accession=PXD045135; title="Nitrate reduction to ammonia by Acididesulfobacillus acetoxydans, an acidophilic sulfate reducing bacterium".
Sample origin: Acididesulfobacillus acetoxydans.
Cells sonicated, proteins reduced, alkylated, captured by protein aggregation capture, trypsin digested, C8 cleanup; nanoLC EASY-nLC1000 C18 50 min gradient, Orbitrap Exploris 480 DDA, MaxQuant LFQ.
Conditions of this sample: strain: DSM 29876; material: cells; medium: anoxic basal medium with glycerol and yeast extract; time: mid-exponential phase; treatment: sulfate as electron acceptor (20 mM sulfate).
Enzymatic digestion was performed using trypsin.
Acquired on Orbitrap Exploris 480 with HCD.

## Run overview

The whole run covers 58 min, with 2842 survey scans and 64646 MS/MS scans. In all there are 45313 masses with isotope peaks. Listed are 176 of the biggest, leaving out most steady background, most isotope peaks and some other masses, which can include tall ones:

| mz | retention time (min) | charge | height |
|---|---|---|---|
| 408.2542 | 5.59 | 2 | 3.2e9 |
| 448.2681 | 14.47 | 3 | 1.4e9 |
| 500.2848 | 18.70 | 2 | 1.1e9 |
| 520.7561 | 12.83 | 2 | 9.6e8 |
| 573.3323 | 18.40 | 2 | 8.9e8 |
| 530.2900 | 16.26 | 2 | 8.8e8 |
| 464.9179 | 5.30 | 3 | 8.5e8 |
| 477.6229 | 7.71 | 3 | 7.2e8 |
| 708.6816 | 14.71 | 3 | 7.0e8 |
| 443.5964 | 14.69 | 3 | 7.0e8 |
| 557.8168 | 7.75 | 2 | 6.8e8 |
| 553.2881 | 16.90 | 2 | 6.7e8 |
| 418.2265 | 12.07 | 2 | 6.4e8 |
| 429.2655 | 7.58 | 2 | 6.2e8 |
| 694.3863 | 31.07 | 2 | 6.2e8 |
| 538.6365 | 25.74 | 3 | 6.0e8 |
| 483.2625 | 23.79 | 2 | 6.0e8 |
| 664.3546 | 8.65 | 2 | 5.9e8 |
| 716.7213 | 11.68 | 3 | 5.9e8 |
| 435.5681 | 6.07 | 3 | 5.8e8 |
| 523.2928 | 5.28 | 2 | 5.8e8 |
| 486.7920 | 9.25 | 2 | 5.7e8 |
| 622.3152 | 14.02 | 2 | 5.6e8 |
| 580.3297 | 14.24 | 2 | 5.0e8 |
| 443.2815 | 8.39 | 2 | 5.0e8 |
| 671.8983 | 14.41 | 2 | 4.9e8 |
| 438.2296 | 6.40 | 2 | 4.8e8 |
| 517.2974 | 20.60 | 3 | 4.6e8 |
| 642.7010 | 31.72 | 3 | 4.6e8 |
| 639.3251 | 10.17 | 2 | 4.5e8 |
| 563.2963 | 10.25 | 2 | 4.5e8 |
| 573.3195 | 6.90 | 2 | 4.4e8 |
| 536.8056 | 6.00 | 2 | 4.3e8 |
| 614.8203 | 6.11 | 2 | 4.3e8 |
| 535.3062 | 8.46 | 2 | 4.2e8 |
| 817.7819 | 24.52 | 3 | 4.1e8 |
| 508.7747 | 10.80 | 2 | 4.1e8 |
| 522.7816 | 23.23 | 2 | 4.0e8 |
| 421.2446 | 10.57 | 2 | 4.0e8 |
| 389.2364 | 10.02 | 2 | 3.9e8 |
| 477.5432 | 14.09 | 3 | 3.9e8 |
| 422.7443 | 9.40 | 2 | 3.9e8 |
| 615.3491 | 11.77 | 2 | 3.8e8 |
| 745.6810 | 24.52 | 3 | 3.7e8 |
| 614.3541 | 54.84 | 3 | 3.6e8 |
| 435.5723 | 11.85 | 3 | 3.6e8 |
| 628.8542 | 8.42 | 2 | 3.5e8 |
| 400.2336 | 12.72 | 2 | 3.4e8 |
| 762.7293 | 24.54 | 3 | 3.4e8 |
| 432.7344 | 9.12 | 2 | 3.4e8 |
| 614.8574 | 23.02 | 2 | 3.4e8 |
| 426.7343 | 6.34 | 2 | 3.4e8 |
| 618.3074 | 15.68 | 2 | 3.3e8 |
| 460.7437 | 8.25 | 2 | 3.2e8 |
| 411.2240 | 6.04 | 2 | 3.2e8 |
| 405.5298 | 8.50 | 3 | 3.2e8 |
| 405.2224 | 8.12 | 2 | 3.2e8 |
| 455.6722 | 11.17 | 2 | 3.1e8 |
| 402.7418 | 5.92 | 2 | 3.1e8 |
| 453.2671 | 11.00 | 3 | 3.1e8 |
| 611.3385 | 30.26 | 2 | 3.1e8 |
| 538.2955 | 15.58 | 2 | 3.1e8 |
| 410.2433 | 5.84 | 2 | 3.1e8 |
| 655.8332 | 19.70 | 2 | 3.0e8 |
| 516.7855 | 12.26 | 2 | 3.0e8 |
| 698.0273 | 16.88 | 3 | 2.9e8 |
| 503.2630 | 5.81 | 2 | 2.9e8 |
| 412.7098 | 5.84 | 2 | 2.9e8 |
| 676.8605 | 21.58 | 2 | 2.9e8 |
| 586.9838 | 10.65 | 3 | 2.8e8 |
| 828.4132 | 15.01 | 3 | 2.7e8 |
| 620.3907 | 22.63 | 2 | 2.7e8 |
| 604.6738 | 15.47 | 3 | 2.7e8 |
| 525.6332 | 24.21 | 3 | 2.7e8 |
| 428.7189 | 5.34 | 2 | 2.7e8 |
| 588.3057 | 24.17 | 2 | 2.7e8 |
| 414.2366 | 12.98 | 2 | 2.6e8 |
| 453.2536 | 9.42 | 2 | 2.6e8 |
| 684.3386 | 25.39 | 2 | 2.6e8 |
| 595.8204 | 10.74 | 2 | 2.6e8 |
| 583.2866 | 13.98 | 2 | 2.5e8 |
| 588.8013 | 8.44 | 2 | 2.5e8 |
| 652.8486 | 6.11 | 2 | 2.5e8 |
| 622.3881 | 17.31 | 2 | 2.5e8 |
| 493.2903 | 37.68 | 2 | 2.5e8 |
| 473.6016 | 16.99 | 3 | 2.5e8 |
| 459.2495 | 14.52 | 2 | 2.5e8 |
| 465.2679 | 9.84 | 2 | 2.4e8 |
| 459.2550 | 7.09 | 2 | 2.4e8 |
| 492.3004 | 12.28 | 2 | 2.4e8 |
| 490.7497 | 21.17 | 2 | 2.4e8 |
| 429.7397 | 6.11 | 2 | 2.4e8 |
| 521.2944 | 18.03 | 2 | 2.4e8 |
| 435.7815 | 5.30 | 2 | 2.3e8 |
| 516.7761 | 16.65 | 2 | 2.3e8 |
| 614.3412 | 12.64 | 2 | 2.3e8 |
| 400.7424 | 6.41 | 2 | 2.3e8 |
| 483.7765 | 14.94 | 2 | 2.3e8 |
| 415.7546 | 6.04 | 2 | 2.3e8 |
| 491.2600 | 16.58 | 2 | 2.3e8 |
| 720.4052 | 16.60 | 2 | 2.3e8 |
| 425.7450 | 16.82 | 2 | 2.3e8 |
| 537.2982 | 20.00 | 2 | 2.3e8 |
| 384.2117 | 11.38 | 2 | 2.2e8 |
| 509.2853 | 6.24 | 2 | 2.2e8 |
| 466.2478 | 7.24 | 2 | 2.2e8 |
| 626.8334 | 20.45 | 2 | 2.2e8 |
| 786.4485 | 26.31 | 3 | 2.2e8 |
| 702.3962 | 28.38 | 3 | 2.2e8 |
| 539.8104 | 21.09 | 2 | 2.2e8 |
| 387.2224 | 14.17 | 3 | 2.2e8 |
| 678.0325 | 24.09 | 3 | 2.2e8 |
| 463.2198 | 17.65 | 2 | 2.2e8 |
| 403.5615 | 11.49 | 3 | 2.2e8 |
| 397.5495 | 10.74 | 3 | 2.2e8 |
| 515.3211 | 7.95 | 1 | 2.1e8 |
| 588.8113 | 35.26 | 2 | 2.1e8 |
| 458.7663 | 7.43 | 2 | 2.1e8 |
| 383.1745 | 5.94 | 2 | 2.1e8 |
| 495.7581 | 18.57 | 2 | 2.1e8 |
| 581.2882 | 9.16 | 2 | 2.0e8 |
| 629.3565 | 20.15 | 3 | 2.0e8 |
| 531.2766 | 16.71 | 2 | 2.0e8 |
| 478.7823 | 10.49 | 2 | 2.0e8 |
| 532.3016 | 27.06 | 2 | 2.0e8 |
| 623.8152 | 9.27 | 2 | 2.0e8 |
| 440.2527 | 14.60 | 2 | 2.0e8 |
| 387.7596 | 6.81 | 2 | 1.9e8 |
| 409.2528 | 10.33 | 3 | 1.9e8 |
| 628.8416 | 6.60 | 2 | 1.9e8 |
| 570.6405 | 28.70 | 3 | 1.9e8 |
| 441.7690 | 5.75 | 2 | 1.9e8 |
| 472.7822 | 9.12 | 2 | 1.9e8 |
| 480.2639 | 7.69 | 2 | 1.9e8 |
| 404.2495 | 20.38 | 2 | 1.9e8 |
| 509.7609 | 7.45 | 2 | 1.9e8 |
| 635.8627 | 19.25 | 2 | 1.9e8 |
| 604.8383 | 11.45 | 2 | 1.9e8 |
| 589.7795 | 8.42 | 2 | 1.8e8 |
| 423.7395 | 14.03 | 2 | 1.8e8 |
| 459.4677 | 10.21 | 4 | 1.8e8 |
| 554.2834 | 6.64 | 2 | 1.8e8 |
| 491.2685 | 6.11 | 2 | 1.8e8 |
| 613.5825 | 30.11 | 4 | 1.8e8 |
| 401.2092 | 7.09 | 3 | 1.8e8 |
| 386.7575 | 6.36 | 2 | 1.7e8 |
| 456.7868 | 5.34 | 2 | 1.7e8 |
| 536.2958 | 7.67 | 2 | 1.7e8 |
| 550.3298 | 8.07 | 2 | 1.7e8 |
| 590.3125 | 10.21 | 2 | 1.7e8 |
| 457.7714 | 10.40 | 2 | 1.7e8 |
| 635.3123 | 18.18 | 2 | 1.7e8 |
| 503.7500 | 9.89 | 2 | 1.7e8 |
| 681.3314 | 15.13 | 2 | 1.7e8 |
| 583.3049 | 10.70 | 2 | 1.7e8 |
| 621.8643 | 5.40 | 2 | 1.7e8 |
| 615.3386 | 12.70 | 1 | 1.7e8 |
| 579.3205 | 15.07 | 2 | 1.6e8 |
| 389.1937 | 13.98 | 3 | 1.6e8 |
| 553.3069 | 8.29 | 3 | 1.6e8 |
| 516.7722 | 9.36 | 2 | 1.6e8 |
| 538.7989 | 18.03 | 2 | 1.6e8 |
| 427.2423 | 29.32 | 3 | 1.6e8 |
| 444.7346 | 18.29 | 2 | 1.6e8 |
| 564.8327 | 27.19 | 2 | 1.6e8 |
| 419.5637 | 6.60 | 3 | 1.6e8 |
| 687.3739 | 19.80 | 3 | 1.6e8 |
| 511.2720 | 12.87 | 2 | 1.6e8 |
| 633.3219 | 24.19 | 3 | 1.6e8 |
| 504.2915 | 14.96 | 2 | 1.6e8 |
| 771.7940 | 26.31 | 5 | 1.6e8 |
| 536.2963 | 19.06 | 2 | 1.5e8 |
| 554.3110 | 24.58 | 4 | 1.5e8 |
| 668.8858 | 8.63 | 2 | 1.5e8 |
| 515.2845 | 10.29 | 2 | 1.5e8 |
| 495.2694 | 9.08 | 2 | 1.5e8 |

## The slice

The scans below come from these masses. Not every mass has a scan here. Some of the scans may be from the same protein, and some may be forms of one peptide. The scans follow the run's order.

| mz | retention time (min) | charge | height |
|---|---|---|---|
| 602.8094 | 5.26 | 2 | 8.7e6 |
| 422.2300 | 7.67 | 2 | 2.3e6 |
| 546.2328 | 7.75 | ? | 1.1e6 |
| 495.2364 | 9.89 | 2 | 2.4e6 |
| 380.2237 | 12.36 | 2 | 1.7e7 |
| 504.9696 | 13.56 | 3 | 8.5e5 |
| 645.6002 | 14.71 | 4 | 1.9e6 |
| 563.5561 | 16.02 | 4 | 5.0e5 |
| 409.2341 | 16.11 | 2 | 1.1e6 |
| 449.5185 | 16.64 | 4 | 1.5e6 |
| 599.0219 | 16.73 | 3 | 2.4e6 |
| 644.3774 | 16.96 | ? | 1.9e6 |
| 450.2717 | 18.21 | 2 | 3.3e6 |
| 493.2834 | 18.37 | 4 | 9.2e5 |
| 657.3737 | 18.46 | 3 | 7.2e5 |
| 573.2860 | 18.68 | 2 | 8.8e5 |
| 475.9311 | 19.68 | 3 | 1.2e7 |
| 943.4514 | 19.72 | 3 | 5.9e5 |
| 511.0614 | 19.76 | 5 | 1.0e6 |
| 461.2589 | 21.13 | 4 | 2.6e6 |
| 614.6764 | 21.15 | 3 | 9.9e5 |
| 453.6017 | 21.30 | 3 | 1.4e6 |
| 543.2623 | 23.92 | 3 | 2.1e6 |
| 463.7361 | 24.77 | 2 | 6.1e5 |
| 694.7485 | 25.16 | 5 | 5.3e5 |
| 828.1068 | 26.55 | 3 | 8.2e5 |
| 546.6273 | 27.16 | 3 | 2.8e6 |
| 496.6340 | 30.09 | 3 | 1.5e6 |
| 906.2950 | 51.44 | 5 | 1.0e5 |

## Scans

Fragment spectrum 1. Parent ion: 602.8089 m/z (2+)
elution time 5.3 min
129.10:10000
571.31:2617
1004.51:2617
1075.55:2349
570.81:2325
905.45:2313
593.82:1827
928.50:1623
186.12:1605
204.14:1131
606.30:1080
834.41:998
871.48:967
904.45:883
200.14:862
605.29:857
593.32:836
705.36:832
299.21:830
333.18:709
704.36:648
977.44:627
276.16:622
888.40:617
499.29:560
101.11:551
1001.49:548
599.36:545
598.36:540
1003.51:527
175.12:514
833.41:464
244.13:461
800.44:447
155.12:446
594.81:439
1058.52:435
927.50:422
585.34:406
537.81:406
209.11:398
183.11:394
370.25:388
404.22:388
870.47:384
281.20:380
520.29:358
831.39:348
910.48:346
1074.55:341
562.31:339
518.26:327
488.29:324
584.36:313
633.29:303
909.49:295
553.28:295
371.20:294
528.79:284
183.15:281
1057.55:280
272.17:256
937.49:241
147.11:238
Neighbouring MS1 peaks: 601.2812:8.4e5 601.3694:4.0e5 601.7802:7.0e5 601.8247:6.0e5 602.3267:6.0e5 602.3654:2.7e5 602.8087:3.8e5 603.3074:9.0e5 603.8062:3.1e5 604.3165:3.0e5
Marked peaks: [(147.11, "y1+ +K"), (204.14, "y2+ +G"), (633.29, "b5+"), (831.39, "b7+ +PT"), (888.40, "b8+ +G"), (1001.49, "b9+ +I"), (1058.52, "b10+ +G"), (129.10, "y1-H2O+"), (186.12, "y2-H2O+"), (299.21, "y3-H2O+"), (937.49, "b9-CH4SO+"), (570.81, "precursor-CH4SO++"), (593.82, "precursor-H2O++"), (101.11, "imm. K"), (571.31, "precursor-CH4SO++ iso1")]
Leading candidate: RQNM[Oxidation]SPTGIGK
Match confidence: 0.90
From: Phosphomethylpyrimidine synthase (DEACI_0774, A0A8S0WLQ3)

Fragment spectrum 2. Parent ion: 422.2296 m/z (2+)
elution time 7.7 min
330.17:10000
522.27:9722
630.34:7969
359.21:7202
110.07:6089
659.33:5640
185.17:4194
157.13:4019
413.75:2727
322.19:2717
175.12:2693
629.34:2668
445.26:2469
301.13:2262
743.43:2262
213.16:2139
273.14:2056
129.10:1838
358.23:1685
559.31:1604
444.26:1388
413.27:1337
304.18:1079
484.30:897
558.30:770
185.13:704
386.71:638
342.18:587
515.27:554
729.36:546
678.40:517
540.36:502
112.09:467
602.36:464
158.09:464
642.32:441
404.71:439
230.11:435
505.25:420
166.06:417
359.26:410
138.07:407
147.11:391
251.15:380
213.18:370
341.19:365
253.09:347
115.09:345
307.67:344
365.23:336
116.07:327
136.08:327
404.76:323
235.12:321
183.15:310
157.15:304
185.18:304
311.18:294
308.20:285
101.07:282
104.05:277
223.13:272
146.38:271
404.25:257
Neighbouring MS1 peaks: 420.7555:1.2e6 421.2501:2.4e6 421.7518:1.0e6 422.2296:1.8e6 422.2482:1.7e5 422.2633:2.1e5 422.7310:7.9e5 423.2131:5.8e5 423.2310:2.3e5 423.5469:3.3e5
Marked peaks: [(175.12, "y1+ +R"), (359.21, "y3+ +PS"), (522.27, "y4+ +Y"), (659.33, "y5+ +H"), (330.17, "y5++"), (386.71, "y6++ +I"), (185.13, "b2+ +AI"), (322.19, "b3+ +H"), (158.09, "y1-NH3+"), (341.19, "y3-H2O+"), (342.18, "y3-NH3+"), (505.25, "y4-NH3+"), (304.18, "b3-H2O+"), (157.13, "a2+"), (251.15, "internal IH"), (273.14, "internal HY-CO"), (301.13, "internal HY"), (110.07, "imm. H"), (112.09, "imm. R-NH3"), (136.08, "imm. Y")]
Leading candidate: AIHYPSR
Match confidence: 0.99
From: AIR synthase related protein, C-terminal domain (DEACI_1918, A0A8S0WNE0)

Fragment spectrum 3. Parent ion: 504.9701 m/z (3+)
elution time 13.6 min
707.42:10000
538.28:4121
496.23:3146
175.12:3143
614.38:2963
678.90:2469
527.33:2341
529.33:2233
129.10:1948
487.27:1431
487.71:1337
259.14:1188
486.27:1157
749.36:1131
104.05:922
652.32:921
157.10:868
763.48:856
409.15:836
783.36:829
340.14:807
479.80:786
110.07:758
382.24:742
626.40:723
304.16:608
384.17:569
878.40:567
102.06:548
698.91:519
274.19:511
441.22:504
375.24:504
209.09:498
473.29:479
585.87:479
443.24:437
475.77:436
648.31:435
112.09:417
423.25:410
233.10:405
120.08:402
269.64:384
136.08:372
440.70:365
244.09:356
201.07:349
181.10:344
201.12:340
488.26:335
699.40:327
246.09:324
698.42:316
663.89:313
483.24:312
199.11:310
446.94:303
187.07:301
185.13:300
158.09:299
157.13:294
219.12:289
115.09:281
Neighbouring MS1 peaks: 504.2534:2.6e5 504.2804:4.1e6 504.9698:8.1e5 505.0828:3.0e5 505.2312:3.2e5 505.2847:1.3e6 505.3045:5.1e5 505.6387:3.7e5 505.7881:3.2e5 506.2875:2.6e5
Marked peaks: [(175.12, "y1+ +R"), (423.25, "y7++"), (479.80, "y8++ +L"), (529.33, "y9++ +V"), (585.87, "y10++ +I"), (614.38, "y11++ +G"), (678.90, "y12++ +E"), (707.42, "y13++ +G"), (157.10, "b2+ +VG"), (158.09, "y1-NH3+"), (698.42, "y13-H2O++"), (698.91, "y13-NH3++"), (129.10, "a2+"), (187.07, "internal GE"), (201.12, "internal TV"), (244.09, "internal GEG"), (486.27, "internal RETV"), (102.06, "imm. E"), (112.09, "imm. R-NH3")]
Leading candidate: VGEGIVLGRETVKR
Match confidence: 0.99
From: Alanine racemase (DEACI_0852, A0A8S0X3L7)
Probable co-eluting peptide: M[Oxidation]VHVPVVGR/2 at m/z 505.29, with b3+ 384.17, b4+ 483.24, y5+ 527.33, y6+ 626.40

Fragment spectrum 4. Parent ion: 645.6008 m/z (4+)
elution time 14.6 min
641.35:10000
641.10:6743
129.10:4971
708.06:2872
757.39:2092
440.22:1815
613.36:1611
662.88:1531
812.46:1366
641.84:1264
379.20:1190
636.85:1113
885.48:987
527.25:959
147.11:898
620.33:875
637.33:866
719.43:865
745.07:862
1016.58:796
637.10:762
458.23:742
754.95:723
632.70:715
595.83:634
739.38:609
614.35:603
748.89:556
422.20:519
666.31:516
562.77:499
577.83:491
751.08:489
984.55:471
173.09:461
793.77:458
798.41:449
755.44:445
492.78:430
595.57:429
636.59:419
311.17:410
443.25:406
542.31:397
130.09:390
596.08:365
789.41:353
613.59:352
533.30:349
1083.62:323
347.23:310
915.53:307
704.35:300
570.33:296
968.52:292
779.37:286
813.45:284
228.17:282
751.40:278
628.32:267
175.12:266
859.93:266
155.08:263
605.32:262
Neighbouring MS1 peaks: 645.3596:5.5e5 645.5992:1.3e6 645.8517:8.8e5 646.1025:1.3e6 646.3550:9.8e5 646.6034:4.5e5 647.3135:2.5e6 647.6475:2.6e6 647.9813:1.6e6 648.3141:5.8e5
Marked peaks: [(147.11, "y1+ +K"), (347.23, "y3+ +TV"), (533.30, "y5+ +GE"), (620.33, "y6+ +S"), (757.39, "y7+ +H"), (379.20, "y7++"), (885.48, "y8+ +K"), (443.25, "y8++"), (984.55, "y9+ +V"), (492.78, "y9++"), (1083.62, "y10+ +V"), (542.31, "y10++"), (577.83, "y11++ +A"), (662.88, "y13++ +GL"), (719.43, "y14++ +L"), (754.95, "y15++ +A"), (812.46, "y16++ +D"), (632.70, "y19+++ +SGK"), (708.06, "y21+++ +PE"), (751.08, "y22+++ +E"), (793.77, "y23+++ +K"), (458.23, "b4+"), (628.32, "b12++"), (748.89, "b15++ +GLA"), (798.41, "b16++ +V"), (129.10, "y1-H2O+"), (130.09, "y1-NH3+"), (228.17, "y2-H2O+"), (739.38, "y7-H2O+"), (311.17, "b3-H2O+"), (440.22, "b4-H2O+"), (666.31, "b6-H2O+"), (527.25, "b10-H2O++"), (562.77, "b11-H2O++"), (704.35, "b14-H2O++"), (789.41, "b16-H2O++"), (173.09, "a2+"), (641.10, "precursor-H2O++++"), (641.35, "precursor-NH3++++")]
Leading candidate: EAKEPESGKDALGLAVVKHSGETVK
Match confidence: 0.99
From: CRISPR-associated protein Cas10/Cmr2, subtype III-B (DEACI_0433, A0A8S0XCT3)

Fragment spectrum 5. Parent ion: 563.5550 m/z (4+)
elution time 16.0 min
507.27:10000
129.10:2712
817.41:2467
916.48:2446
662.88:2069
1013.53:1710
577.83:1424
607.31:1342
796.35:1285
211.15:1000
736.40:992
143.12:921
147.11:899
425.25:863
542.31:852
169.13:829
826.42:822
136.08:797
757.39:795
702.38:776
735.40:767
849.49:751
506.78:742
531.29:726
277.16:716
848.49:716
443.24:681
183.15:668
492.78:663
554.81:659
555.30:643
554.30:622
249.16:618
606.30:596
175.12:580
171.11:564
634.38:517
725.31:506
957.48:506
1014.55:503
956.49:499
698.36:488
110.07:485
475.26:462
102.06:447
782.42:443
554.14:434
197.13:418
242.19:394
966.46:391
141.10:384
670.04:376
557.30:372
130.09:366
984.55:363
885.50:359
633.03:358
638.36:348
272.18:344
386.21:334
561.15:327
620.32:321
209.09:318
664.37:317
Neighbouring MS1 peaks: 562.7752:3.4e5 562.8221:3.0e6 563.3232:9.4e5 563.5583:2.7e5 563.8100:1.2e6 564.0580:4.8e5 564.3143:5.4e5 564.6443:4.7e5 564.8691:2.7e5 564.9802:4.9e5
Compared with scan 4, this peptide measures about 328.18 Da lighter. The peaks in common include that scan's y6+, y7+, y8++, y9+, y9++, y10++, y11++ and y13++.
Marked peaks: [(147.11, "y1+ +K"), (620.32, "y6+"), (757.39, "y7+ +H"), (443.24, "y8++ +K"), (984.55, "y9+ +V"), (492.78, "y9++"), (542.31, "y10++ +V"), (577.83, "y11++ +A"), (634.38, "y12++ +L"), (662.88, "y13++ +G"), (702.38, "b21+++"), (129.10, "y1-H2O+"), (130.09, "y1-NH3+"), (209.09, "b2-H2O+"), (725.31, "b7-H2O+"), (796.35, "b8-H2O+"), (966.46, "b10-H2O+"), (102.06, "a1+"), (110.07, "imm. H")]
Leading candidate: EPESGKDALGLAVVKHSGETVK
Match confidence: 0.90
From: CRISPR-associated protein Cas10/Cmr2, subtype III-B (DEACI_0433, A0A8S0XCT3)

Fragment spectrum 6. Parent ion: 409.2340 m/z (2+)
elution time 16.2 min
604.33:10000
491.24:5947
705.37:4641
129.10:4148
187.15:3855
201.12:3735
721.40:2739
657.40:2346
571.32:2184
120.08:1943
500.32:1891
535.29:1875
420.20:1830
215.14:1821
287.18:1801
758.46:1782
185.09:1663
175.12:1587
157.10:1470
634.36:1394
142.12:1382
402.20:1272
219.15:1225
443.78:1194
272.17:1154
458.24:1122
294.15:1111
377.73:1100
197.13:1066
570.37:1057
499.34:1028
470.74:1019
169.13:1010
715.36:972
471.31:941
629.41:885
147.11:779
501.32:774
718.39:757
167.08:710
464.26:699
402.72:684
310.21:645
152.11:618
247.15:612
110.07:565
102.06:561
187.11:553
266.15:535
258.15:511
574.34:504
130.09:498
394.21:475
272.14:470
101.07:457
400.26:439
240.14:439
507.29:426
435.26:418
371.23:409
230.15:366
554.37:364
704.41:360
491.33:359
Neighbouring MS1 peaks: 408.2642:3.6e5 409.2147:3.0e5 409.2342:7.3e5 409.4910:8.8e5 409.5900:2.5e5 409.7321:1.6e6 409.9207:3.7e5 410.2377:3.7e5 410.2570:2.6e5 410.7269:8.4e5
Marked peaks: [(175.12, "y1+ +R"), (272.17, "y2+ +P"), (458.24, "y4+ +GE"), (571.32, "y5+ +L"), (718.39, "y6+ +F"), (247.15, "b2+ +VF"), (219.15, "a2+"), (102.06, "imm. E"), (120.08, "imm. F")]
Leading candidate: VFLGEPR
Match confidence: 0.90
From: Alanine racemase (DEACI_0852, A0A8S0X3L7)

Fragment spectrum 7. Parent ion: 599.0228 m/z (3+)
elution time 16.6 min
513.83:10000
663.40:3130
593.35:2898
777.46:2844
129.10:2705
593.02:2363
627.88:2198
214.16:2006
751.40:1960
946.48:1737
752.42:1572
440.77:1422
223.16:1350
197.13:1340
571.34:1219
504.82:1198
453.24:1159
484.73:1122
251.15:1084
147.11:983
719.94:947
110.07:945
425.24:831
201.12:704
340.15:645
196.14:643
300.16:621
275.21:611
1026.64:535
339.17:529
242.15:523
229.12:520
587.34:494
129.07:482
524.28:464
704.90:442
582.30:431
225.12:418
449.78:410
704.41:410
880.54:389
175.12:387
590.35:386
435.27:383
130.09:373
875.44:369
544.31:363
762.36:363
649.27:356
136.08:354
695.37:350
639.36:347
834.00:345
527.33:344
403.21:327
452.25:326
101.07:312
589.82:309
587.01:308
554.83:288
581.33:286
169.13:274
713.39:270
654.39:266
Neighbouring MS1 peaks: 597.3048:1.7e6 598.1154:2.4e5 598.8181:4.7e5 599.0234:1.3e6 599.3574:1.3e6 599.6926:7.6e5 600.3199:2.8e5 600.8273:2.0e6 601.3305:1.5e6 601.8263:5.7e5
Marked peaks: [(147.11, "y1+ +K"), (275.21, "y2+ +K"), (1026.64, "y9+"), (513.83, "y9++"), (571.34, "y10++ +D"), (627.88, "y11++ +I"), (663.40, "y12++ +A"), (719.94, "y13++ +L"), (777.46, "y14++ +D"), (834.00, "y15++ +I"), (242.15, "b2+ +QI"), (654.39, "b6+"), (129.10, "y1-H2O+"), (130.09, "y1-NH3+"), (504.82, "y9-H2O++"), (225.12, "b2-NH3+"), (339.17, "b3-H2O+"), (340.15, "b3-NH3+"), (452.25, "b4-H2O+"), (453.24, "b4-NH3+"), (524.28, "b5-NH3+"), (751.40, "b7-H2O+"), (695.37, "b13-H2O++"), (752.42, "b14-NH3++"), (101.07, "a1+"), (214.16, "a2+"), (593.02, "precursor-H2O+++"), (593.35, "precursor-NH3+++"), (201.12, "internal ID-CO"), (229.12, "internal ID"), (300.16, "internal DLA"), (639.36, "internal PGRAEK")]
Leading candidate: QIDLAIDPGRAEKIKK
Match confidence: 0.99
From: Phosphomethylpyrimidine synthase (DEACI_0774, A0A8S0WLQ3)
Probable co-eluting peptide: HIAIIMDGNGR/2 at m/z 598.82, with y1+ 175.12, b2+ 251.15, y4+ 403.21, b4+ 435.27, y6+ 649.27, y7+ 762.36, y8+ 875.44, y9+ 946.48

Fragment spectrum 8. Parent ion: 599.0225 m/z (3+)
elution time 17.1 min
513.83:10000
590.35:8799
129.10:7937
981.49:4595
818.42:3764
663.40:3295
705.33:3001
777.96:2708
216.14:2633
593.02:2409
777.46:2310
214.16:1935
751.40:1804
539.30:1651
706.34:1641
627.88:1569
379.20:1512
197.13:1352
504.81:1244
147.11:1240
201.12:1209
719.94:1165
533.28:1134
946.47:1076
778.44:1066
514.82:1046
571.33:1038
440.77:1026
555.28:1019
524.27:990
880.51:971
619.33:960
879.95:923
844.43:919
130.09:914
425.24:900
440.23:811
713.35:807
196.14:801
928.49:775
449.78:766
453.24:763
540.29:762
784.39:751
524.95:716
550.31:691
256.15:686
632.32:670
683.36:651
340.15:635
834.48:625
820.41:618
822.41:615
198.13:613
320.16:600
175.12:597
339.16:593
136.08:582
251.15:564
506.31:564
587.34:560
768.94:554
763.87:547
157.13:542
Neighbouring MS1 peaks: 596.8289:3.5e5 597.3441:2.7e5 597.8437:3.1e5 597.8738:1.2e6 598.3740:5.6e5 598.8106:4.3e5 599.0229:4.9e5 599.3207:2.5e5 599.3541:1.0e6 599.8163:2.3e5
The same precursor as scan 7. The peaks in common include that scan's y1+, y9++, y10++, y11++, y12++, y13++ and y14++.
Marked peaks: [(147.11, "y1+ +K"), (513.83, "y9++"), (571.33, "y10++ +D"), (627.88, "y11++ +I"), (663.40, "y12++ +A"), (719.94, "y13++ +L"), (777.46, "y14++ +D"), (540.29, "b10++"), (129.10, "y1-H2O+"), (130.09, "y1-NH3+"), (504.81, "y9-H2O++"), (768.94, "y14-NH3++"), (339.16, "b3-H2O+"), (340.15, "b3-NH3+"), (453.24, "b4-NH3+"), (524.27, "b5-NH3+"), (751.40, "b7-H2O+"), (214.16, "a2+"), (593.02, "precursor-H2O+++"), (777.96, "y14++ iso1")]
Leading candidate: QIDLAIDPGRAEKIKK
Match confidence: 0.99
From: Phosphomethylpyrimidine synthase (DEACI_0774, A0A8S0WLQ3)

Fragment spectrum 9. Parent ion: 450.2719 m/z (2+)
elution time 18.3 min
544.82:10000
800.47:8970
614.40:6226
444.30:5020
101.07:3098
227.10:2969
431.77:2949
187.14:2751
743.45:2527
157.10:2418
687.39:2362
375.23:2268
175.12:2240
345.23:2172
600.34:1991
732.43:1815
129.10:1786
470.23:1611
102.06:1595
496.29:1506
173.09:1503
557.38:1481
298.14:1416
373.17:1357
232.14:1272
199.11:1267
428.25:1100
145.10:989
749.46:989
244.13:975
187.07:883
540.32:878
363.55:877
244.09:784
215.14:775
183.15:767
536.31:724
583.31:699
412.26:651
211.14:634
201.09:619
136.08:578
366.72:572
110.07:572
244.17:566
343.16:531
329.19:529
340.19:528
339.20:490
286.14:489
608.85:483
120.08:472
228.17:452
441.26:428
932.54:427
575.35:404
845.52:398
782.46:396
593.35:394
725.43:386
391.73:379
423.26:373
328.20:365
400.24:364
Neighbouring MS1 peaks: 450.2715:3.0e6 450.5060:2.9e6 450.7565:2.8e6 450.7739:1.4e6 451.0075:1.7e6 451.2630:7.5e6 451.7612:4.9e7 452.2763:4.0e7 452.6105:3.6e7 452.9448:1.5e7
Marked peaks: [(175.12, "y1+ +R"), (232.14, "y2+ +G"), (345.23, "y3+ +L"), (444.30, "y4+ +V"), (557.38, "y5+ +I"), (614.40, "y6+ +G"), (743.45, "y7+ +E"), (800.47, "y8+ +G"), (157.10, "b2+ +VG"), (286.14, "b3+ +E"), (343.16, "b4+ +G"), (328.20, "y3-NH3+"), (725.43, "y7-H2O+"), (782.46, "y8-H2O+"), (391.73, "y8-H2O++"), (129.10, "a2+"), (244.09, "internal GEG"), (102.06, "imm. E")]
Leading candidate: VGEGIVLGR
Match confidence: 0.99
From: Alanine racemase (DEACI_0852, A0A8S0X3L7)
Probable co-eluting peptide: TAAEPLQPELPAHLRR/4 at m/z 450.51, with b2+ 173.09, b3+ 244.13, b4+ 373.17, b5+ 470.23, b6+ 583.31, y6+ 749.46

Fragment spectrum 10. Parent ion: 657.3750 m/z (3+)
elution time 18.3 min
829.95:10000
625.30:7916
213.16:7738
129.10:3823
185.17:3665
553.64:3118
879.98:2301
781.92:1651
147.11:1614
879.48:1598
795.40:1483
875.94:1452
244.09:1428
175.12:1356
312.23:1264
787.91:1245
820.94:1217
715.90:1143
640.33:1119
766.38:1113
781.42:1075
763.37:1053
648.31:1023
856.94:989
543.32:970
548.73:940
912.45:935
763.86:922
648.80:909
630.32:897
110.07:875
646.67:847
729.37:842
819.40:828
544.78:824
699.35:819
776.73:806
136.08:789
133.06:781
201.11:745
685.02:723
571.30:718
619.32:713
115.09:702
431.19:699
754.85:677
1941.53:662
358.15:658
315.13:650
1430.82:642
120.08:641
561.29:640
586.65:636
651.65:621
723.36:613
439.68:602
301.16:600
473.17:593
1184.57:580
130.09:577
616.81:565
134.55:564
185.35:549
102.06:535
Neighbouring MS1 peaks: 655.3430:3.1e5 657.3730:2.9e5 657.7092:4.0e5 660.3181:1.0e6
Marked peaks: [(147.11, "y1+ +K"), (715.90, "y12++"), (781.42, "y13++ +M"), (829.95, "y14++ +P"), (553.64, "y14+++"), (879.48, "y15++ +V"), (586.65, "y15+++"), (213.16, "b2+ +VL"), (312.23, "b3+ +V"), (129.10, "y1-H2O+"), (130.09, "y1-NH3+"), (820.94, "y14-H2O++"), (766.38, "b7-H2O+"), (185.17, "a2+"), (473.17, "internal PMED"), (102.06, "imm. E"), (781.92, "y13++ iso1"), (879.98, "y15++ iso1")]
Leading candidate: VLVPMEDEIEIKNGKKK
Match confidence: 0.90
From: Transcription termination/antitermination protein NusG (nusG, A0A8S0W1Y4)

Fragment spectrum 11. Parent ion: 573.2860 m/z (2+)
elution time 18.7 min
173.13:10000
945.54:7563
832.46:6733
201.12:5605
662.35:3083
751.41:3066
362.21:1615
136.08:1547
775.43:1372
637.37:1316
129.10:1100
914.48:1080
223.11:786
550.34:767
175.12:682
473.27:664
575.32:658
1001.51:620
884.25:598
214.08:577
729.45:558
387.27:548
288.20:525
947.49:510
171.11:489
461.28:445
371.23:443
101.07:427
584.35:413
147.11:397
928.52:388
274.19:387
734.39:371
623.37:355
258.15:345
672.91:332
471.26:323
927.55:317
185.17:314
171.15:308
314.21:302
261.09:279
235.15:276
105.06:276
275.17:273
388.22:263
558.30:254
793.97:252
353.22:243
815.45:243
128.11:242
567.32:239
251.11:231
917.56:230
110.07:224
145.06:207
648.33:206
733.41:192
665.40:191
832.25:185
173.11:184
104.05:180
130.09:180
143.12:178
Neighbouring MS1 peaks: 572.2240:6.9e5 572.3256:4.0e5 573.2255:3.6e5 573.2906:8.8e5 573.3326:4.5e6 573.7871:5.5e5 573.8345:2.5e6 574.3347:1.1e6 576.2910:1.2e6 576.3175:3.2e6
Marked peaks: [(175.12, "y1+ +R"), (274.19, "y2+ +V"), (387.27, "y3+ +L"), (550.34, "y4+ +Y"), (637.37, "y5+ +S"), (751.41, "y6+ +N"), (914.48, "y7+ +Y"), (1001.51, "y8+ +S"), (145.06, "b2+ +GS"), (733.41, "y6-H2O+"), (734.39, "y6-NH3+"), (214.08, "b3-H2O+"), (136.08, "imm. Y")]
Leading candidate: GSSYNSYLVR
Match confidence: 0.99
From: Anaerobic nitric oxide reductase flavorubredoxin (DEACI_1566, A0A8S0WYQ5)
Probable co-eluting peptide: TVLGLSNVSQK/2 at m/z 573.33, with y1+ 147.11, b2+ 201.12, y2+ 275.17, b3+ 314.21, y3+ 362.21, b4+ 371.23, y4+ 461.28, y5+ 575.32, y6+ 662.35, y7+ 775.43, y8+ 832.46, y9+ 945.54

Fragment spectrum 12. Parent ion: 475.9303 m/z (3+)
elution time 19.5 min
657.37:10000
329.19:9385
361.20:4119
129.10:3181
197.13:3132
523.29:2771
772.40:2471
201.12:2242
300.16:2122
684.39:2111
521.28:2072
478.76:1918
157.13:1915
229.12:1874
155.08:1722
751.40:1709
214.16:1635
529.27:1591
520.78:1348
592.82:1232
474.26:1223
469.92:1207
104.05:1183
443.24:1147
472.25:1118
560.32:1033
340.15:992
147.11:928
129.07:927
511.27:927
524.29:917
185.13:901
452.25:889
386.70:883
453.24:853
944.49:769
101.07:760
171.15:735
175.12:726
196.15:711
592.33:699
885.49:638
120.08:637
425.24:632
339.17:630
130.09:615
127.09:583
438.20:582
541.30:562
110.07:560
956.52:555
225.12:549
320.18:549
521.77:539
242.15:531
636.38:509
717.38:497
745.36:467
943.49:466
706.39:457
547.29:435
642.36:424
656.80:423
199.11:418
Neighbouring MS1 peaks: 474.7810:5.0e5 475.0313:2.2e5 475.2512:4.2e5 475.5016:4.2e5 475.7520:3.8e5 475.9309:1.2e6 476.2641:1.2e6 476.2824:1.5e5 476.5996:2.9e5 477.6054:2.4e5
Compared with scan 8, the neutral mass is about 369.28 Da lighter. The peaks in common include scan 8's y1+. Moved by the same mass, divided by the ion's charge: scan 8's y9++ to 329.19 (y6++ here), y10++ to 386.70 (y7++ here), y11++ to 443.24 (y8++ here), y12++ to 478.76 (y9++ here), y14++ to 592.82 (y11++ here).
Marked peaks: [(147.11, "y1+ +K"), (560.32, "y5+"), (657.37, "y6+ +P"), (329.19, "y6++"), (772.40, "y7+ +D"), (386.70, "y7++"), (885.49, "y8+ +I"), (443.24, "y8++"), (956.52, "y9+ +A"), (478.76, "y9++"), (592.82, "y11++ +DL"), (242.15, "b2+ +QI"), (541.30, "b5+ +DLA"), (129.10, "y1-H2O+"), (130.09, "y1-NH3+"), (320.18, "y6-H2O++"), (225.12, "b2-NH3+"), (339.17, "b3-H2O+"), (340.15, "b3-NH3+"), (452.25, "b4-H2O+"), (453.24, "b4-NH3+"), (523.29, "b5-H2O+"), (636.38, "b6-H2O+"), (751.40, "b7-H2O+"), (101.07, "a1+"), (214.16, "a2+"), (469.92, "precursor-H2O+++"), (127.09, "internal PG-CO"), (155.08, "internal PG"), (157.13, "internal LA-CO"), (185.13, "internal LA"), (201.12, "internal ID-CO"), (229.12, "internal ID"), (300.16, "internal DLA"), (511.27, "internal PGRAE")]
Leading candidate: QIDLAIDPGRAEK
Match confidence: 0.99
From: Phosphomethylpyrimidine synthase (DEACI_0774, A0A8S0WLQ3)

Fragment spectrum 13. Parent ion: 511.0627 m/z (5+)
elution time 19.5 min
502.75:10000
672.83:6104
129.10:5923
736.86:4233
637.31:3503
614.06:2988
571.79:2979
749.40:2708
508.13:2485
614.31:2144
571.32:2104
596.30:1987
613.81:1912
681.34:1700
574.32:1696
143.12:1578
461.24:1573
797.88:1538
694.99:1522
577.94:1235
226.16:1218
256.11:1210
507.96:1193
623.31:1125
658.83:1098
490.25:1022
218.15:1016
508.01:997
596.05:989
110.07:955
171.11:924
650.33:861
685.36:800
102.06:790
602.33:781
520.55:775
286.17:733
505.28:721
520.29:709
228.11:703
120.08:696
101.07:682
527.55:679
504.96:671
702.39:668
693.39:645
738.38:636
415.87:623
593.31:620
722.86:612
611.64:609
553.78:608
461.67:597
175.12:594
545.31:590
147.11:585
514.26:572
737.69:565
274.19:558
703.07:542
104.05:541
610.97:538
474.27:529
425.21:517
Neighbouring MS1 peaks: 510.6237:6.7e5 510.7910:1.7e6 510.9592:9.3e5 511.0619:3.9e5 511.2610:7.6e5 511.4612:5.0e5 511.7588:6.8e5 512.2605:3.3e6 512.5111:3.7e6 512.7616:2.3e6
Marked peaks: [(175.12, "y1+ +R"), (797.88, "y13++"), (577.94, "y14+++ +H"), (610.97, "y15+++ +V"), (694.99, "y17+++ +HD"), (737.69, "y18+++ +K"), (171.11, "b2+ +VA"), (226.16, "b5-H2O++"), (143.12, "a2+"), (102.06, "imm. E"), (104.05, "imm. M"), (110.07, "imm. H"), (120.08, "imm. F")]
Leading candidate: VAAVKHDVHGFEMDRPGKDTWR
Match confidence: 0.90
From: Molybdopterin-guanine dinucleotide biosynthesis protein MobB (DEACI_0232, A0A8S0X706)

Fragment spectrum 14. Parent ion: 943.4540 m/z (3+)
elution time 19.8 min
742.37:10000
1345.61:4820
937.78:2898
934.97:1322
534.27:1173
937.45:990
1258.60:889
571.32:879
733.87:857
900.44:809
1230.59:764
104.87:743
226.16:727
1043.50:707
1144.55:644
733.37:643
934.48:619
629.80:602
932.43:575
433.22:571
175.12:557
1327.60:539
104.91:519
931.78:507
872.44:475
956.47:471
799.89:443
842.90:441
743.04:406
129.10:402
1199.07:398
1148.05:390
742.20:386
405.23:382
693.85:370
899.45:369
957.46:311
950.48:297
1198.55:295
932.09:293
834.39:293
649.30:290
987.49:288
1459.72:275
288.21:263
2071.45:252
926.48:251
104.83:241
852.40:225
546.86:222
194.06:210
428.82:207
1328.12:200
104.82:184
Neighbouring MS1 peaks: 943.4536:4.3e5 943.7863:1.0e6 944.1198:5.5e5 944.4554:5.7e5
Marked peaks: [(175.12, "y1+ +R"), (405.23, "y3+ +MV"), (534.27, "y4+ +E"), (649.30, "y5+ +D"), (899.45, "y7+ +HL"), (956.47, "y8+ +G"), (1043.50, "y9+ +S"), (1144.55, "y10+ +T"), (1258.60, "y11+ +N"), (629.80, "y11++"), (693.85, "y12++ +K"), (742.37, "y13++ +P"), (799.89, "y14++ +D"), (1198.55, "y21++"), (900.44, "y23+++ +FR"), (433.22, "b3+ +EFR"), (987.49, "b8+"), (1230.59, "b10+ +QD"), (1345.61, "b11+ +D"), (842.90, "b14++ +PKN"), (1148.05, "b20++"), (1327.60, "b23++ +EMV"), (733.37, "y13-H2O++"), (733.87, "y13-NH3++"), (834.39, "b14-NH3++"), (937.45, "precursor-H2O+++"), (937.78, "precursor-NH3+++"), (226.16, "internal PK")]
Leading candidate: EFRPLSQEQDDPKNTSGHLDEMVR
Match confidence: 0.99
From: CRISPR-associated protein Cas10/Cmr2, subtype III-B (DEACI_0433, A0A8S0XCT3)

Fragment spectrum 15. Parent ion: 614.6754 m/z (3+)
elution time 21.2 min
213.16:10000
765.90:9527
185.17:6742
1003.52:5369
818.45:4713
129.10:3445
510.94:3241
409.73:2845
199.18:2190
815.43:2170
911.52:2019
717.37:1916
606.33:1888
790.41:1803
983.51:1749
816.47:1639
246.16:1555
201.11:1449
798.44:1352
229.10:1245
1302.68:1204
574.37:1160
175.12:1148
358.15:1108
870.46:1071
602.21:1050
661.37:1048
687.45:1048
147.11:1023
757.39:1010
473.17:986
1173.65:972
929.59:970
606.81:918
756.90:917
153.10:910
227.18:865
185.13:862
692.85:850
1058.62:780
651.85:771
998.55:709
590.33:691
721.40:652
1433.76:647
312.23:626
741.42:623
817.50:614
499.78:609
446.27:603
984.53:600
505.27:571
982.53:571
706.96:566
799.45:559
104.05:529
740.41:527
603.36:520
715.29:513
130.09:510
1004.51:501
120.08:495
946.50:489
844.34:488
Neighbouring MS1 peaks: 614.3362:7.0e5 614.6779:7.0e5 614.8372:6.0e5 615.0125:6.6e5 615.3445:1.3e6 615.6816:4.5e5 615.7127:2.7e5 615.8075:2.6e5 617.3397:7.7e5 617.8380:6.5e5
Against scan 10, the neutral mass is about 128.10 Da lighter. Shared peaks include that scan's b2+, b3+ and y1+. Shifted by that mass, divided by the ion's charge: scan 10's y12++ to 651.85 (y11++ here), y13++ to 717.37 (y12++ here), y14++ to 765.90 (y13++ here), y14+++ to 510.94 (y13+++ here), y15++ to 815.43 (y14++ here).
Marked peaks: [(147.11, "y1+ +K"), (446.27, "y4+ +NGK"), (574.37, "y5+ +K"), (687.45, "y6+ +I"), (929.59, "y8+ +IE"), (1058.62, "y9+ +E"), (1173.65, "y10+ +D"), (651.85, "y11++ +E"), (717.37, "y12++ +M"), (765.90, "y13++ +P"), (510.94, "y13+++"), (815.43, "y14++ +V"), (213.16, "b2+ +VL"), (312.23, "b3+ +V"), (129.10, "y1-H2O+"), (130.09, "y1-NH3+"), (756.90, "y13-H2O++"), (757.39, "y13-NH3++"), (185.17, "a2+"), (201.11, "internal PM-CO"), (229.10, "internal PM"), (358.15, "internal PME"), (473.17, "internal PMED"), (602.21, "internal PMEDE"), (104.05, "imm. M")]
Leading candidate: VLVPMEDEIEIKNGKK
Match confidence: 0.99
From: Transcription termination/antitermination protein NusG (nusG, A0A8S0W1Y4)

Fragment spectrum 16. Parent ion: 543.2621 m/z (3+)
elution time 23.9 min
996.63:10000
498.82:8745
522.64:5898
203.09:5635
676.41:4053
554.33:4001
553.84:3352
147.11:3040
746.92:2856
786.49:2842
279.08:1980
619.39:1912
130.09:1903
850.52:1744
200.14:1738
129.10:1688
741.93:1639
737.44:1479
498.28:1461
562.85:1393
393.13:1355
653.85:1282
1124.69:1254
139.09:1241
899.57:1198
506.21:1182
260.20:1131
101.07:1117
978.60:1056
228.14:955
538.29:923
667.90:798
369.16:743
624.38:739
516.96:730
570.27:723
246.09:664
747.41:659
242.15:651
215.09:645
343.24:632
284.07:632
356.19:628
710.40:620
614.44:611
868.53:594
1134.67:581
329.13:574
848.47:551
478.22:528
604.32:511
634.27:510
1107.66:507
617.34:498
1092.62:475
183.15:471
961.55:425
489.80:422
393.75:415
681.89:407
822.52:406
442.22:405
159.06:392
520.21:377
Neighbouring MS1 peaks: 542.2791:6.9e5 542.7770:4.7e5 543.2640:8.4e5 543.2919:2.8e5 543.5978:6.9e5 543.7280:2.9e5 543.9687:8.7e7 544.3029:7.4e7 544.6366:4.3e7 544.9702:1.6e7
Marked peaks: [(147.11, "y1+ +K"), (343.24, "y3+ +PV"), (520.21, "b8++"), (129.10, "y1-H2O+"), (130.09, "y1-NH3+"), (634.27, "b10-H2O++")]
Leading candidate: GHYHEDWNFVPVK
Match confidence: 0.90
From: Anaerobic nitric oxide reductase flavorubredoxin (DEACI_1566, A0A8S0WYQ5)

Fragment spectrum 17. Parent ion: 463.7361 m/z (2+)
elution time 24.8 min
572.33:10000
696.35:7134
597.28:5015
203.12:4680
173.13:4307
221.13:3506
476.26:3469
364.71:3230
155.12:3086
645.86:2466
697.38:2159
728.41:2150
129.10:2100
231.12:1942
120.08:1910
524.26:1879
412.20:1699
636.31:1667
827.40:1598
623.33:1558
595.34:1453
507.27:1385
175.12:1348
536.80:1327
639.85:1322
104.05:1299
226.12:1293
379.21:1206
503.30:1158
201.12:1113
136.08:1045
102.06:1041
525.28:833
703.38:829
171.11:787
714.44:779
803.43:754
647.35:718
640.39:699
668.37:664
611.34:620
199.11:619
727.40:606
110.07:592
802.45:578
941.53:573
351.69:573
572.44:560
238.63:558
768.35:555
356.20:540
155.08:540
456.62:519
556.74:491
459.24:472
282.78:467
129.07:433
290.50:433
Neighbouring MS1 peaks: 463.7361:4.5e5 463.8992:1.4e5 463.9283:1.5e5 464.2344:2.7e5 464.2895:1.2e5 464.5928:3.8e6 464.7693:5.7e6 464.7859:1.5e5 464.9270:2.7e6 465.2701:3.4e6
Marked peaks: [(175.12, "y1+ +R"), (379.21, "y3+ +FG"), (597.28, "y5+ +SM"), (696.35, "y6+ +V"), (827.40, "y7+ +M"), (231.12, "b2+ +VM"), (203.12, "a2+"), (104.05, "imm. M"), (120.08, "imm. F")]
Leading candidate: VMVSMFGR
Match confidence: 0.99
From: Transcription termination/antitermination protein NusG (nusG, A0A8S0W1Y4)
Probable co-eluting peptide: RFYGVMEGQFR/3 at m/z 463.90, with y4+ 507.27, b4+ 524.26, b5+ 623.33, y5+ 636.31

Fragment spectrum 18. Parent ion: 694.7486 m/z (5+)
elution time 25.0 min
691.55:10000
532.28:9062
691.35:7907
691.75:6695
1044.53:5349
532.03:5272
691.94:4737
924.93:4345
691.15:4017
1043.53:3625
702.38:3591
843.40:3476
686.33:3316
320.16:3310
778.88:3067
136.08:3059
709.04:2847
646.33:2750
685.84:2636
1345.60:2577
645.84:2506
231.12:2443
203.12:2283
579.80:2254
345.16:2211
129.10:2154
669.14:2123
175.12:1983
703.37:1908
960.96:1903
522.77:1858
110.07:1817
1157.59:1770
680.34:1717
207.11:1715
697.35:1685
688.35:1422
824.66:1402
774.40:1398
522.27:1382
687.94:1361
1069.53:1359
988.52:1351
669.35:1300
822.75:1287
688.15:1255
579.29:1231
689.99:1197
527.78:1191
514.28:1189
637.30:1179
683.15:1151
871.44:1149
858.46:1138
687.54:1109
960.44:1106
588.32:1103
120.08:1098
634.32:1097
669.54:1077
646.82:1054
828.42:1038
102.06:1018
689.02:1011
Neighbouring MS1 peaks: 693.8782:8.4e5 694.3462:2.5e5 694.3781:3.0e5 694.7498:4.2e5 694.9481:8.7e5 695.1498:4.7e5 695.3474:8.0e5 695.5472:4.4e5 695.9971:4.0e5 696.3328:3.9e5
Marked peaks: [(175.12, "y1+ +R"), (588.32, "y9++"), (645.84, "y10++ +D"), (702.38, "y11++ +L"), (514.28, "y12+++ +H"), (709.04, "y18+++"), (828.42, "y21+++ +QDD"), (871.44, "y22+++ +E"), (858.46, "b7+"), (1345.60, "b11+"), (579.80, "y9-NH3++"), (102.06, "a1+"), (691.15, "precursor-H2O^5"), (691.35, "precursor-NH3^5"), (110.07, "imm. H"), (120.08, "imm. F"), (691.55, "precursor-NH3^5 iso1"), (691.75, "precursor-NH3^5 iso2"), (691.94, "precursor-NH3^5 iso3")]
Leading candidate: EFRPLSQEQDDPKNTSGHLDEMVRSELRR
Match confidence: 0.90
From: CRISPR-associated protein Cas10/Cmr2, subtype III-B (DEACI_0433, A0A8S0XCT3)
Probable co-eluting peptide: MVNPDGLRNAPGF/2 at m/z 694.35, with b2+ 231.12, y3+ 320.16, b3+ 345.16, y10+ 1043.53, y11+ 1157.59

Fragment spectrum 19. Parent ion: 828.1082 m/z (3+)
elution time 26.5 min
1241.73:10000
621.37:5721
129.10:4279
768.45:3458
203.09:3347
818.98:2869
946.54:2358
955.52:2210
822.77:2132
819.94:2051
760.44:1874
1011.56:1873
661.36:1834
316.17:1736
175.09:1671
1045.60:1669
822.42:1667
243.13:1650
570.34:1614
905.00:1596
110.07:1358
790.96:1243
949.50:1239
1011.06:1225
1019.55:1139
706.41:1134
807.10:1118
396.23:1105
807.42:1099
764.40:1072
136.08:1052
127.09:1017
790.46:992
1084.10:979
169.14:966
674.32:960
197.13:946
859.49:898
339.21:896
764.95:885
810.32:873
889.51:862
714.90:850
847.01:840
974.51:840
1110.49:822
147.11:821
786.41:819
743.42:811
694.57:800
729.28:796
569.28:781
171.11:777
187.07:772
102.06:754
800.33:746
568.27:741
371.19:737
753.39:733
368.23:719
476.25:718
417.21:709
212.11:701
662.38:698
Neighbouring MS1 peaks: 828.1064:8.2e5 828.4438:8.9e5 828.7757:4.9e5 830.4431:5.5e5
Marked peaks: [(147.11, "y1+ +K"), (476.25, "y5+"), (661.36, "y7+ +GK"), (760.44, "y8+ +V"), (946.54, "y10+ +SV"), (1045.60, "y11+ +V"), (1241.73, "y13+ +PV"), (621.37, "y13++"), (790.46, "y17++"), (818.98, "y18++ +G"), (905.00, "y20++ +GD"), (955.52, "y21++ +T"), (1019.55, "y22++ +Q"), (203.09, "b2+ +AM"), (316.17, "b3+ +L"), (674.32, "b6+ +EQT"), (129.10, "y1-H2O+"), (743.42, "y8-NH3+"), (1110.49, "b12-H2O+"), (175.09, "a2+"), (169.14, "internal PV-CO"), (171.11, "internal GI"), (197.13, "internal PV"), (243.13, "internal LE"), (371.19, "internal LEQ"), (102.06, "imm. E"), (790.96, "y17++ iso1")]
Leading candidate: AMLEQTGDGPAGIPVVSVVGKSNAGK
Match confidence: 0.99
From: Molybdopterin-guanine dinucleotide biosynthesis protein MobB (DEACI_0232, A0A8S0X706)

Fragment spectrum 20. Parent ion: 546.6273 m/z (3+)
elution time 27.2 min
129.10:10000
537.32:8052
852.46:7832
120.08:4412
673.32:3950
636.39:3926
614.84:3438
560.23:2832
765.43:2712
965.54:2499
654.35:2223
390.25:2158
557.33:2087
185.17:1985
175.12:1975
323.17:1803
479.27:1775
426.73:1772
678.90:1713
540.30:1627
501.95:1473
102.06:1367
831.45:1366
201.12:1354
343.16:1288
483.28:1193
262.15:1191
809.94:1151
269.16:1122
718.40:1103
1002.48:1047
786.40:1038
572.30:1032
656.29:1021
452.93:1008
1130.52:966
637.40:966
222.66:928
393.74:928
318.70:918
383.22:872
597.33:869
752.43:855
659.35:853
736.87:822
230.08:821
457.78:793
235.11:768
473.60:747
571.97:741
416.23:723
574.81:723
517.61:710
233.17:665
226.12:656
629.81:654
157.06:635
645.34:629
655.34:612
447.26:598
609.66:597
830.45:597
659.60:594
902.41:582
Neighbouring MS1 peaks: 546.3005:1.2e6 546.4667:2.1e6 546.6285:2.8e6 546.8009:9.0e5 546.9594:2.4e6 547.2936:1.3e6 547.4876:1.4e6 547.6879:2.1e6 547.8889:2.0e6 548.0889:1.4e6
Marked peaks: [(175.12, "y1+ +R"), (262.15, "y2+ +S"), (390.25, "y3+ +K"), (537.32, "y4+ +F"), (269.16, "y4++"), (636.39, "y5+ +V"), (318.70, "y5++"), (765.43, "y6+ +E"), (383.22, "y6++"), (852.46, "y7+ +S"), (426.73, "y7++"), (965.54, "y8+ +L"), (483.28, "y8++"), (597.33, "y10++ +DI"), (654.35, "y11++ +N"), (479.27, "y12+++ +K"), (517.61, "y13+++ +D"), (560.23, "b5+"), (673.32, "b6+ +I"), (786.40, "b7+ +L"), (1002.48, "b9+ +SE"), (656.29, "b6-NH3+"), (201.12, "internal LS"), (230.08, "internal ND"), (343.16, "internal NDI"), (102.06, "imm. E"), (120.08, "imm. F")]
Leading candidate: SDKNDILSEVFKSR
Match confidence: 0.99
From: Anaerobic nitric oxide reductase flavorubredoxin (DEACI_1566, A0A8S0WYQ5)

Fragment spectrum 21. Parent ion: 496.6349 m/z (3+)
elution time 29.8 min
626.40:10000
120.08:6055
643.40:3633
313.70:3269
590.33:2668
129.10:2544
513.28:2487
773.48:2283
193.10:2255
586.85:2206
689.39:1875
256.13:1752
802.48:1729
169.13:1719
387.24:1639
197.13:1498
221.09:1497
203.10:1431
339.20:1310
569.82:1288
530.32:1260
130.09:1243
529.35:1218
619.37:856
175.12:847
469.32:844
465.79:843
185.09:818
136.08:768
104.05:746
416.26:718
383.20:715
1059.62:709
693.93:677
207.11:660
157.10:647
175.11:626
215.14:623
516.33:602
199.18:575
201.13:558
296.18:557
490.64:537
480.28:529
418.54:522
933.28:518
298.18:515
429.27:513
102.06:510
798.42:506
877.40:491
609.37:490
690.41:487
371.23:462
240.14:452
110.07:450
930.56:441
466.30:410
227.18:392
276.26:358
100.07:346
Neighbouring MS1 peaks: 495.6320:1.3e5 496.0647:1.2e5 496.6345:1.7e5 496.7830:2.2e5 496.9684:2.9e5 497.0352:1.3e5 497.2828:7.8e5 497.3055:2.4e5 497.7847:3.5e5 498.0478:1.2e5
Marked peaks: [(175.12, "y1+ +R"), (590.33, "y5+"), (689.39, "y6+ +V"), (802.48, "y7+ +L"), (465.79, "y8++ +K"), (1059.62, "y9+ +E"), (530.32, "y9++"), (586.85, "y10++ +L"), (643.40, "y11++ +L"), (693.93, "y12++ +T"), (203.10, "b2+ +TT"), (429.27, "b4+ +LL"), (185.09, "b2-H2O+"), (298.18, "b3-H2O+"), (175.11, "a2+"), (490.64, "precursor-H2O+++"), (371.23, "internal LEK"), (102.06, "imm. E")]
Leading candidate: TTLLEKLVSEAKR
Match confidence: 0.99
From: Molybdopterin-guanine dinucleotide biosynthesis protein MobB (DEACI_0232, A0A8S0X706)
Probable co-eluting peptide: GYFPLQLR/2 at m/z 497.28, with b2+ 221.09, y3+ 416.26, y4+ 529.35, y5+ 626.40, y6+ 773.48

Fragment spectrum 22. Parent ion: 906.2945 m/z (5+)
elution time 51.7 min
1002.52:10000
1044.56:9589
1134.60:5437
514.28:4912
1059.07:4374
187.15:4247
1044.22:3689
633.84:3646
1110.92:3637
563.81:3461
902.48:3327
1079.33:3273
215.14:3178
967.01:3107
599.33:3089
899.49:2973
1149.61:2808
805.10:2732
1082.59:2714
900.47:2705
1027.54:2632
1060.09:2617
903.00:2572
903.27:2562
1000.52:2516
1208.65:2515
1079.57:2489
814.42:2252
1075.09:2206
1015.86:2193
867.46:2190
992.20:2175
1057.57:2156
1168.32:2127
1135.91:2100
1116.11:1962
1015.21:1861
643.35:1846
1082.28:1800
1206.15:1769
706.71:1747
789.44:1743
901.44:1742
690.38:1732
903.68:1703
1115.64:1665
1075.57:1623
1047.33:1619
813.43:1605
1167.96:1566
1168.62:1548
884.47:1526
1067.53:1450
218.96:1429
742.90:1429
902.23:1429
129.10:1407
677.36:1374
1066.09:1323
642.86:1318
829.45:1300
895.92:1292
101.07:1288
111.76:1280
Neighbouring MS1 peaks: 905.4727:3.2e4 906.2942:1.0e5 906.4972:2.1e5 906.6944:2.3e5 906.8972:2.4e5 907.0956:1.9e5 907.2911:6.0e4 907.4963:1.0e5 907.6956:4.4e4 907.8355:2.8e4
Marked peaks: nothing assigned
Leading candidate: no reliable match

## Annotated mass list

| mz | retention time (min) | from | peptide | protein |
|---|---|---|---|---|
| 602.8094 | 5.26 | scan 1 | RQNM[Oxidation]SPTGIGK | Phosphomethylpyrimidine synthase (A0A8S0WLQ3) |
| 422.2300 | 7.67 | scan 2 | AIHYPSR | AIR synthase related protein, C-terminal domain (A0A8S0WNE0) |
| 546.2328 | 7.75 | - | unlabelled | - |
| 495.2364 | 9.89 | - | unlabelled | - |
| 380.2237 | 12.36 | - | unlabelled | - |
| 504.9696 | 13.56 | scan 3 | VGEGIVLGRETVKR | Alanine racemase (A0A8S0X3L7) |
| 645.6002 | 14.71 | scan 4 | EAKEPESGKDALGLAVVKHSGETVK | CRISPR-associated protein Cas10/Cmr2, subtype III-B (A0A8S0XCT3) |
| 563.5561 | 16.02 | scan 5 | EPESGKDALGLAVVKHSGETVK | CRISPR-associated protein Cas10/Cmr2, subtype III-B (A0A8S0XCT3) |
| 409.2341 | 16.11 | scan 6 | VFLGEPR | Alanine racemase (A0A8S0X3L7) |
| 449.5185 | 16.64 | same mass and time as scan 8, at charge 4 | QIDLAIDPGRAEKIKK | Phosphomethylpyrimidine synthase (A0A8S0WLQ3) |
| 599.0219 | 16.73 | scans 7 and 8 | QIDLAIDPGRAEKIKK | Phosphomethylpyrimidine synthase (A0A8S0WLQ3) |
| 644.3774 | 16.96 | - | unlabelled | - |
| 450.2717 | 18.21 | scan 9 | VGEGIVLGR | Alanine racemase (A0A8S0X3L7) |
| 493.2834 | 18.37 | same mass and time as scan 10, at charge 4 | VLVPMEDEIEIKNGKKK | nusG |
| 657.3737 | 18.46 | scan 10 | VLVPMEDEIEIKNGKKK | nusG |
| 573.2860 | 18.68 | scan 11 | GSSYNSYLVR | Anaerobic nitric oxide reductase flavorubredoxin (A0A8S0WYQ5) |
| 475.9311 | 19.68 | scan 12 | QIDLAIDPGRAEK | Phosphomethylpyrimidine synthase (A0A8S0WLQ3) |
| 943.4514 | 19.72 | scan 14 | EFRPLSQEQDDPKNTSGHLDEMVR | CRISPR-associated protein Cas10/Cmr2, subtype III-B (A0A8S0XCT3) |
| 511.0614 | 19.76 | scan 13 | VAAVKHDVHGFEMDRPGKDTWR | Molybdopterin-guanine dinucleotide biosynthesis protein MobB (A0A8S0X706) |
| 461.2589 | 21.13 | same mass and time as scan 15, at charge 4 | VLVPMEDEIEIKNGKK | nusG |
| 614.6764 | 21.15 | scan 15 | VLVPMEDEIEIKNGKK | nusG |
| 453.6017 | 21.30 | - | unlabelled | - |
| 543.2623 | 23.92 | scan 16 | GHYHEDWNFVPVK | Anaerobic nitric oxide reductase flavorubredoxin (A0A8S0WYQ5) |
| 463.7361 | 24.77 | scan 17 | VMVSMFGR | nusG |
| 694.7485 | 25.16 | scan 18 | EFRPLSQEQDDPKNTSGHLDEMVRSELRR | CRISPR-associated protein Cas10/Cmr2, subtype III-B (A0A8S0XCT3) |
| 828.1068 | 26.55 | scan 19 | AMLEQTGDGPAGIPVVSVVGKSNAGK | Molybdopterin-guanine dinucleotide biosynthesis protein MobB (A0A8S0X706) |
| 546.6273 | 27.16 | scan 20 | SDKNDILSEVFKSR | Anaerobic nitric oxide reductase flavorubredoxin (A0A8S0WYQ5) |
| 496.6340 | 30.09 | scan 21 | TTLLEKLVSEAKR | Molybdopterin-guanine dinucleotide biosynthesis protein MobB (A0A8S0X706) |
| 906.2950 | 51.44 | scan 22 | unlabelled | - |

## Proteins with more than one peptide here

- Scans 1, 7, 8 and 12: 3 peptides of Phosphomethylpyrimidine synthase (DEACI_0774, A0A8S0WLQ3). These scans cover residues 47-57 and 384-399 of its 432 residues.
- Scans 3, 6 and 9: 3 peptides of Alanine racemase (DEACI_0852, A0A8S0X3L7). These scans cover residues 37-43 and 220-233 of its 354 residues.
- Scans 4, 5, 14 and 18: 4 peptides of CRISPR-associated protein Cas10/Cmr2, subtype III-B (DEACI_0433, A0A8S0XCT3). These scans cover residues 440-464 and 503-531 of its 592 residues.
- Scans 10, 15 and 17: 3 peptides of Transcription termination/antitermination protein NusG (nusG, A0A8S0W1Y4). These scans cover residues 38-54 and 153-160 of its 175 residues.
- Scans 11, 16 and 20: 3 peptides of Anaerobic nitric oxide reductase flavorubredoxin (DEACI_1566, A0A8S0WYQ5). These scans cover residues 32-41, 112-124 and 291-304 of its 396 residues.
- Scans 13, 19 and 21: 3 peptides of Molybdopterin-guanine dinucleotide biosynthesis protein MobB (DEACI_0232, A0A8S0X706). These scans cover residues 2-40 and 45-66 of its 178 residues.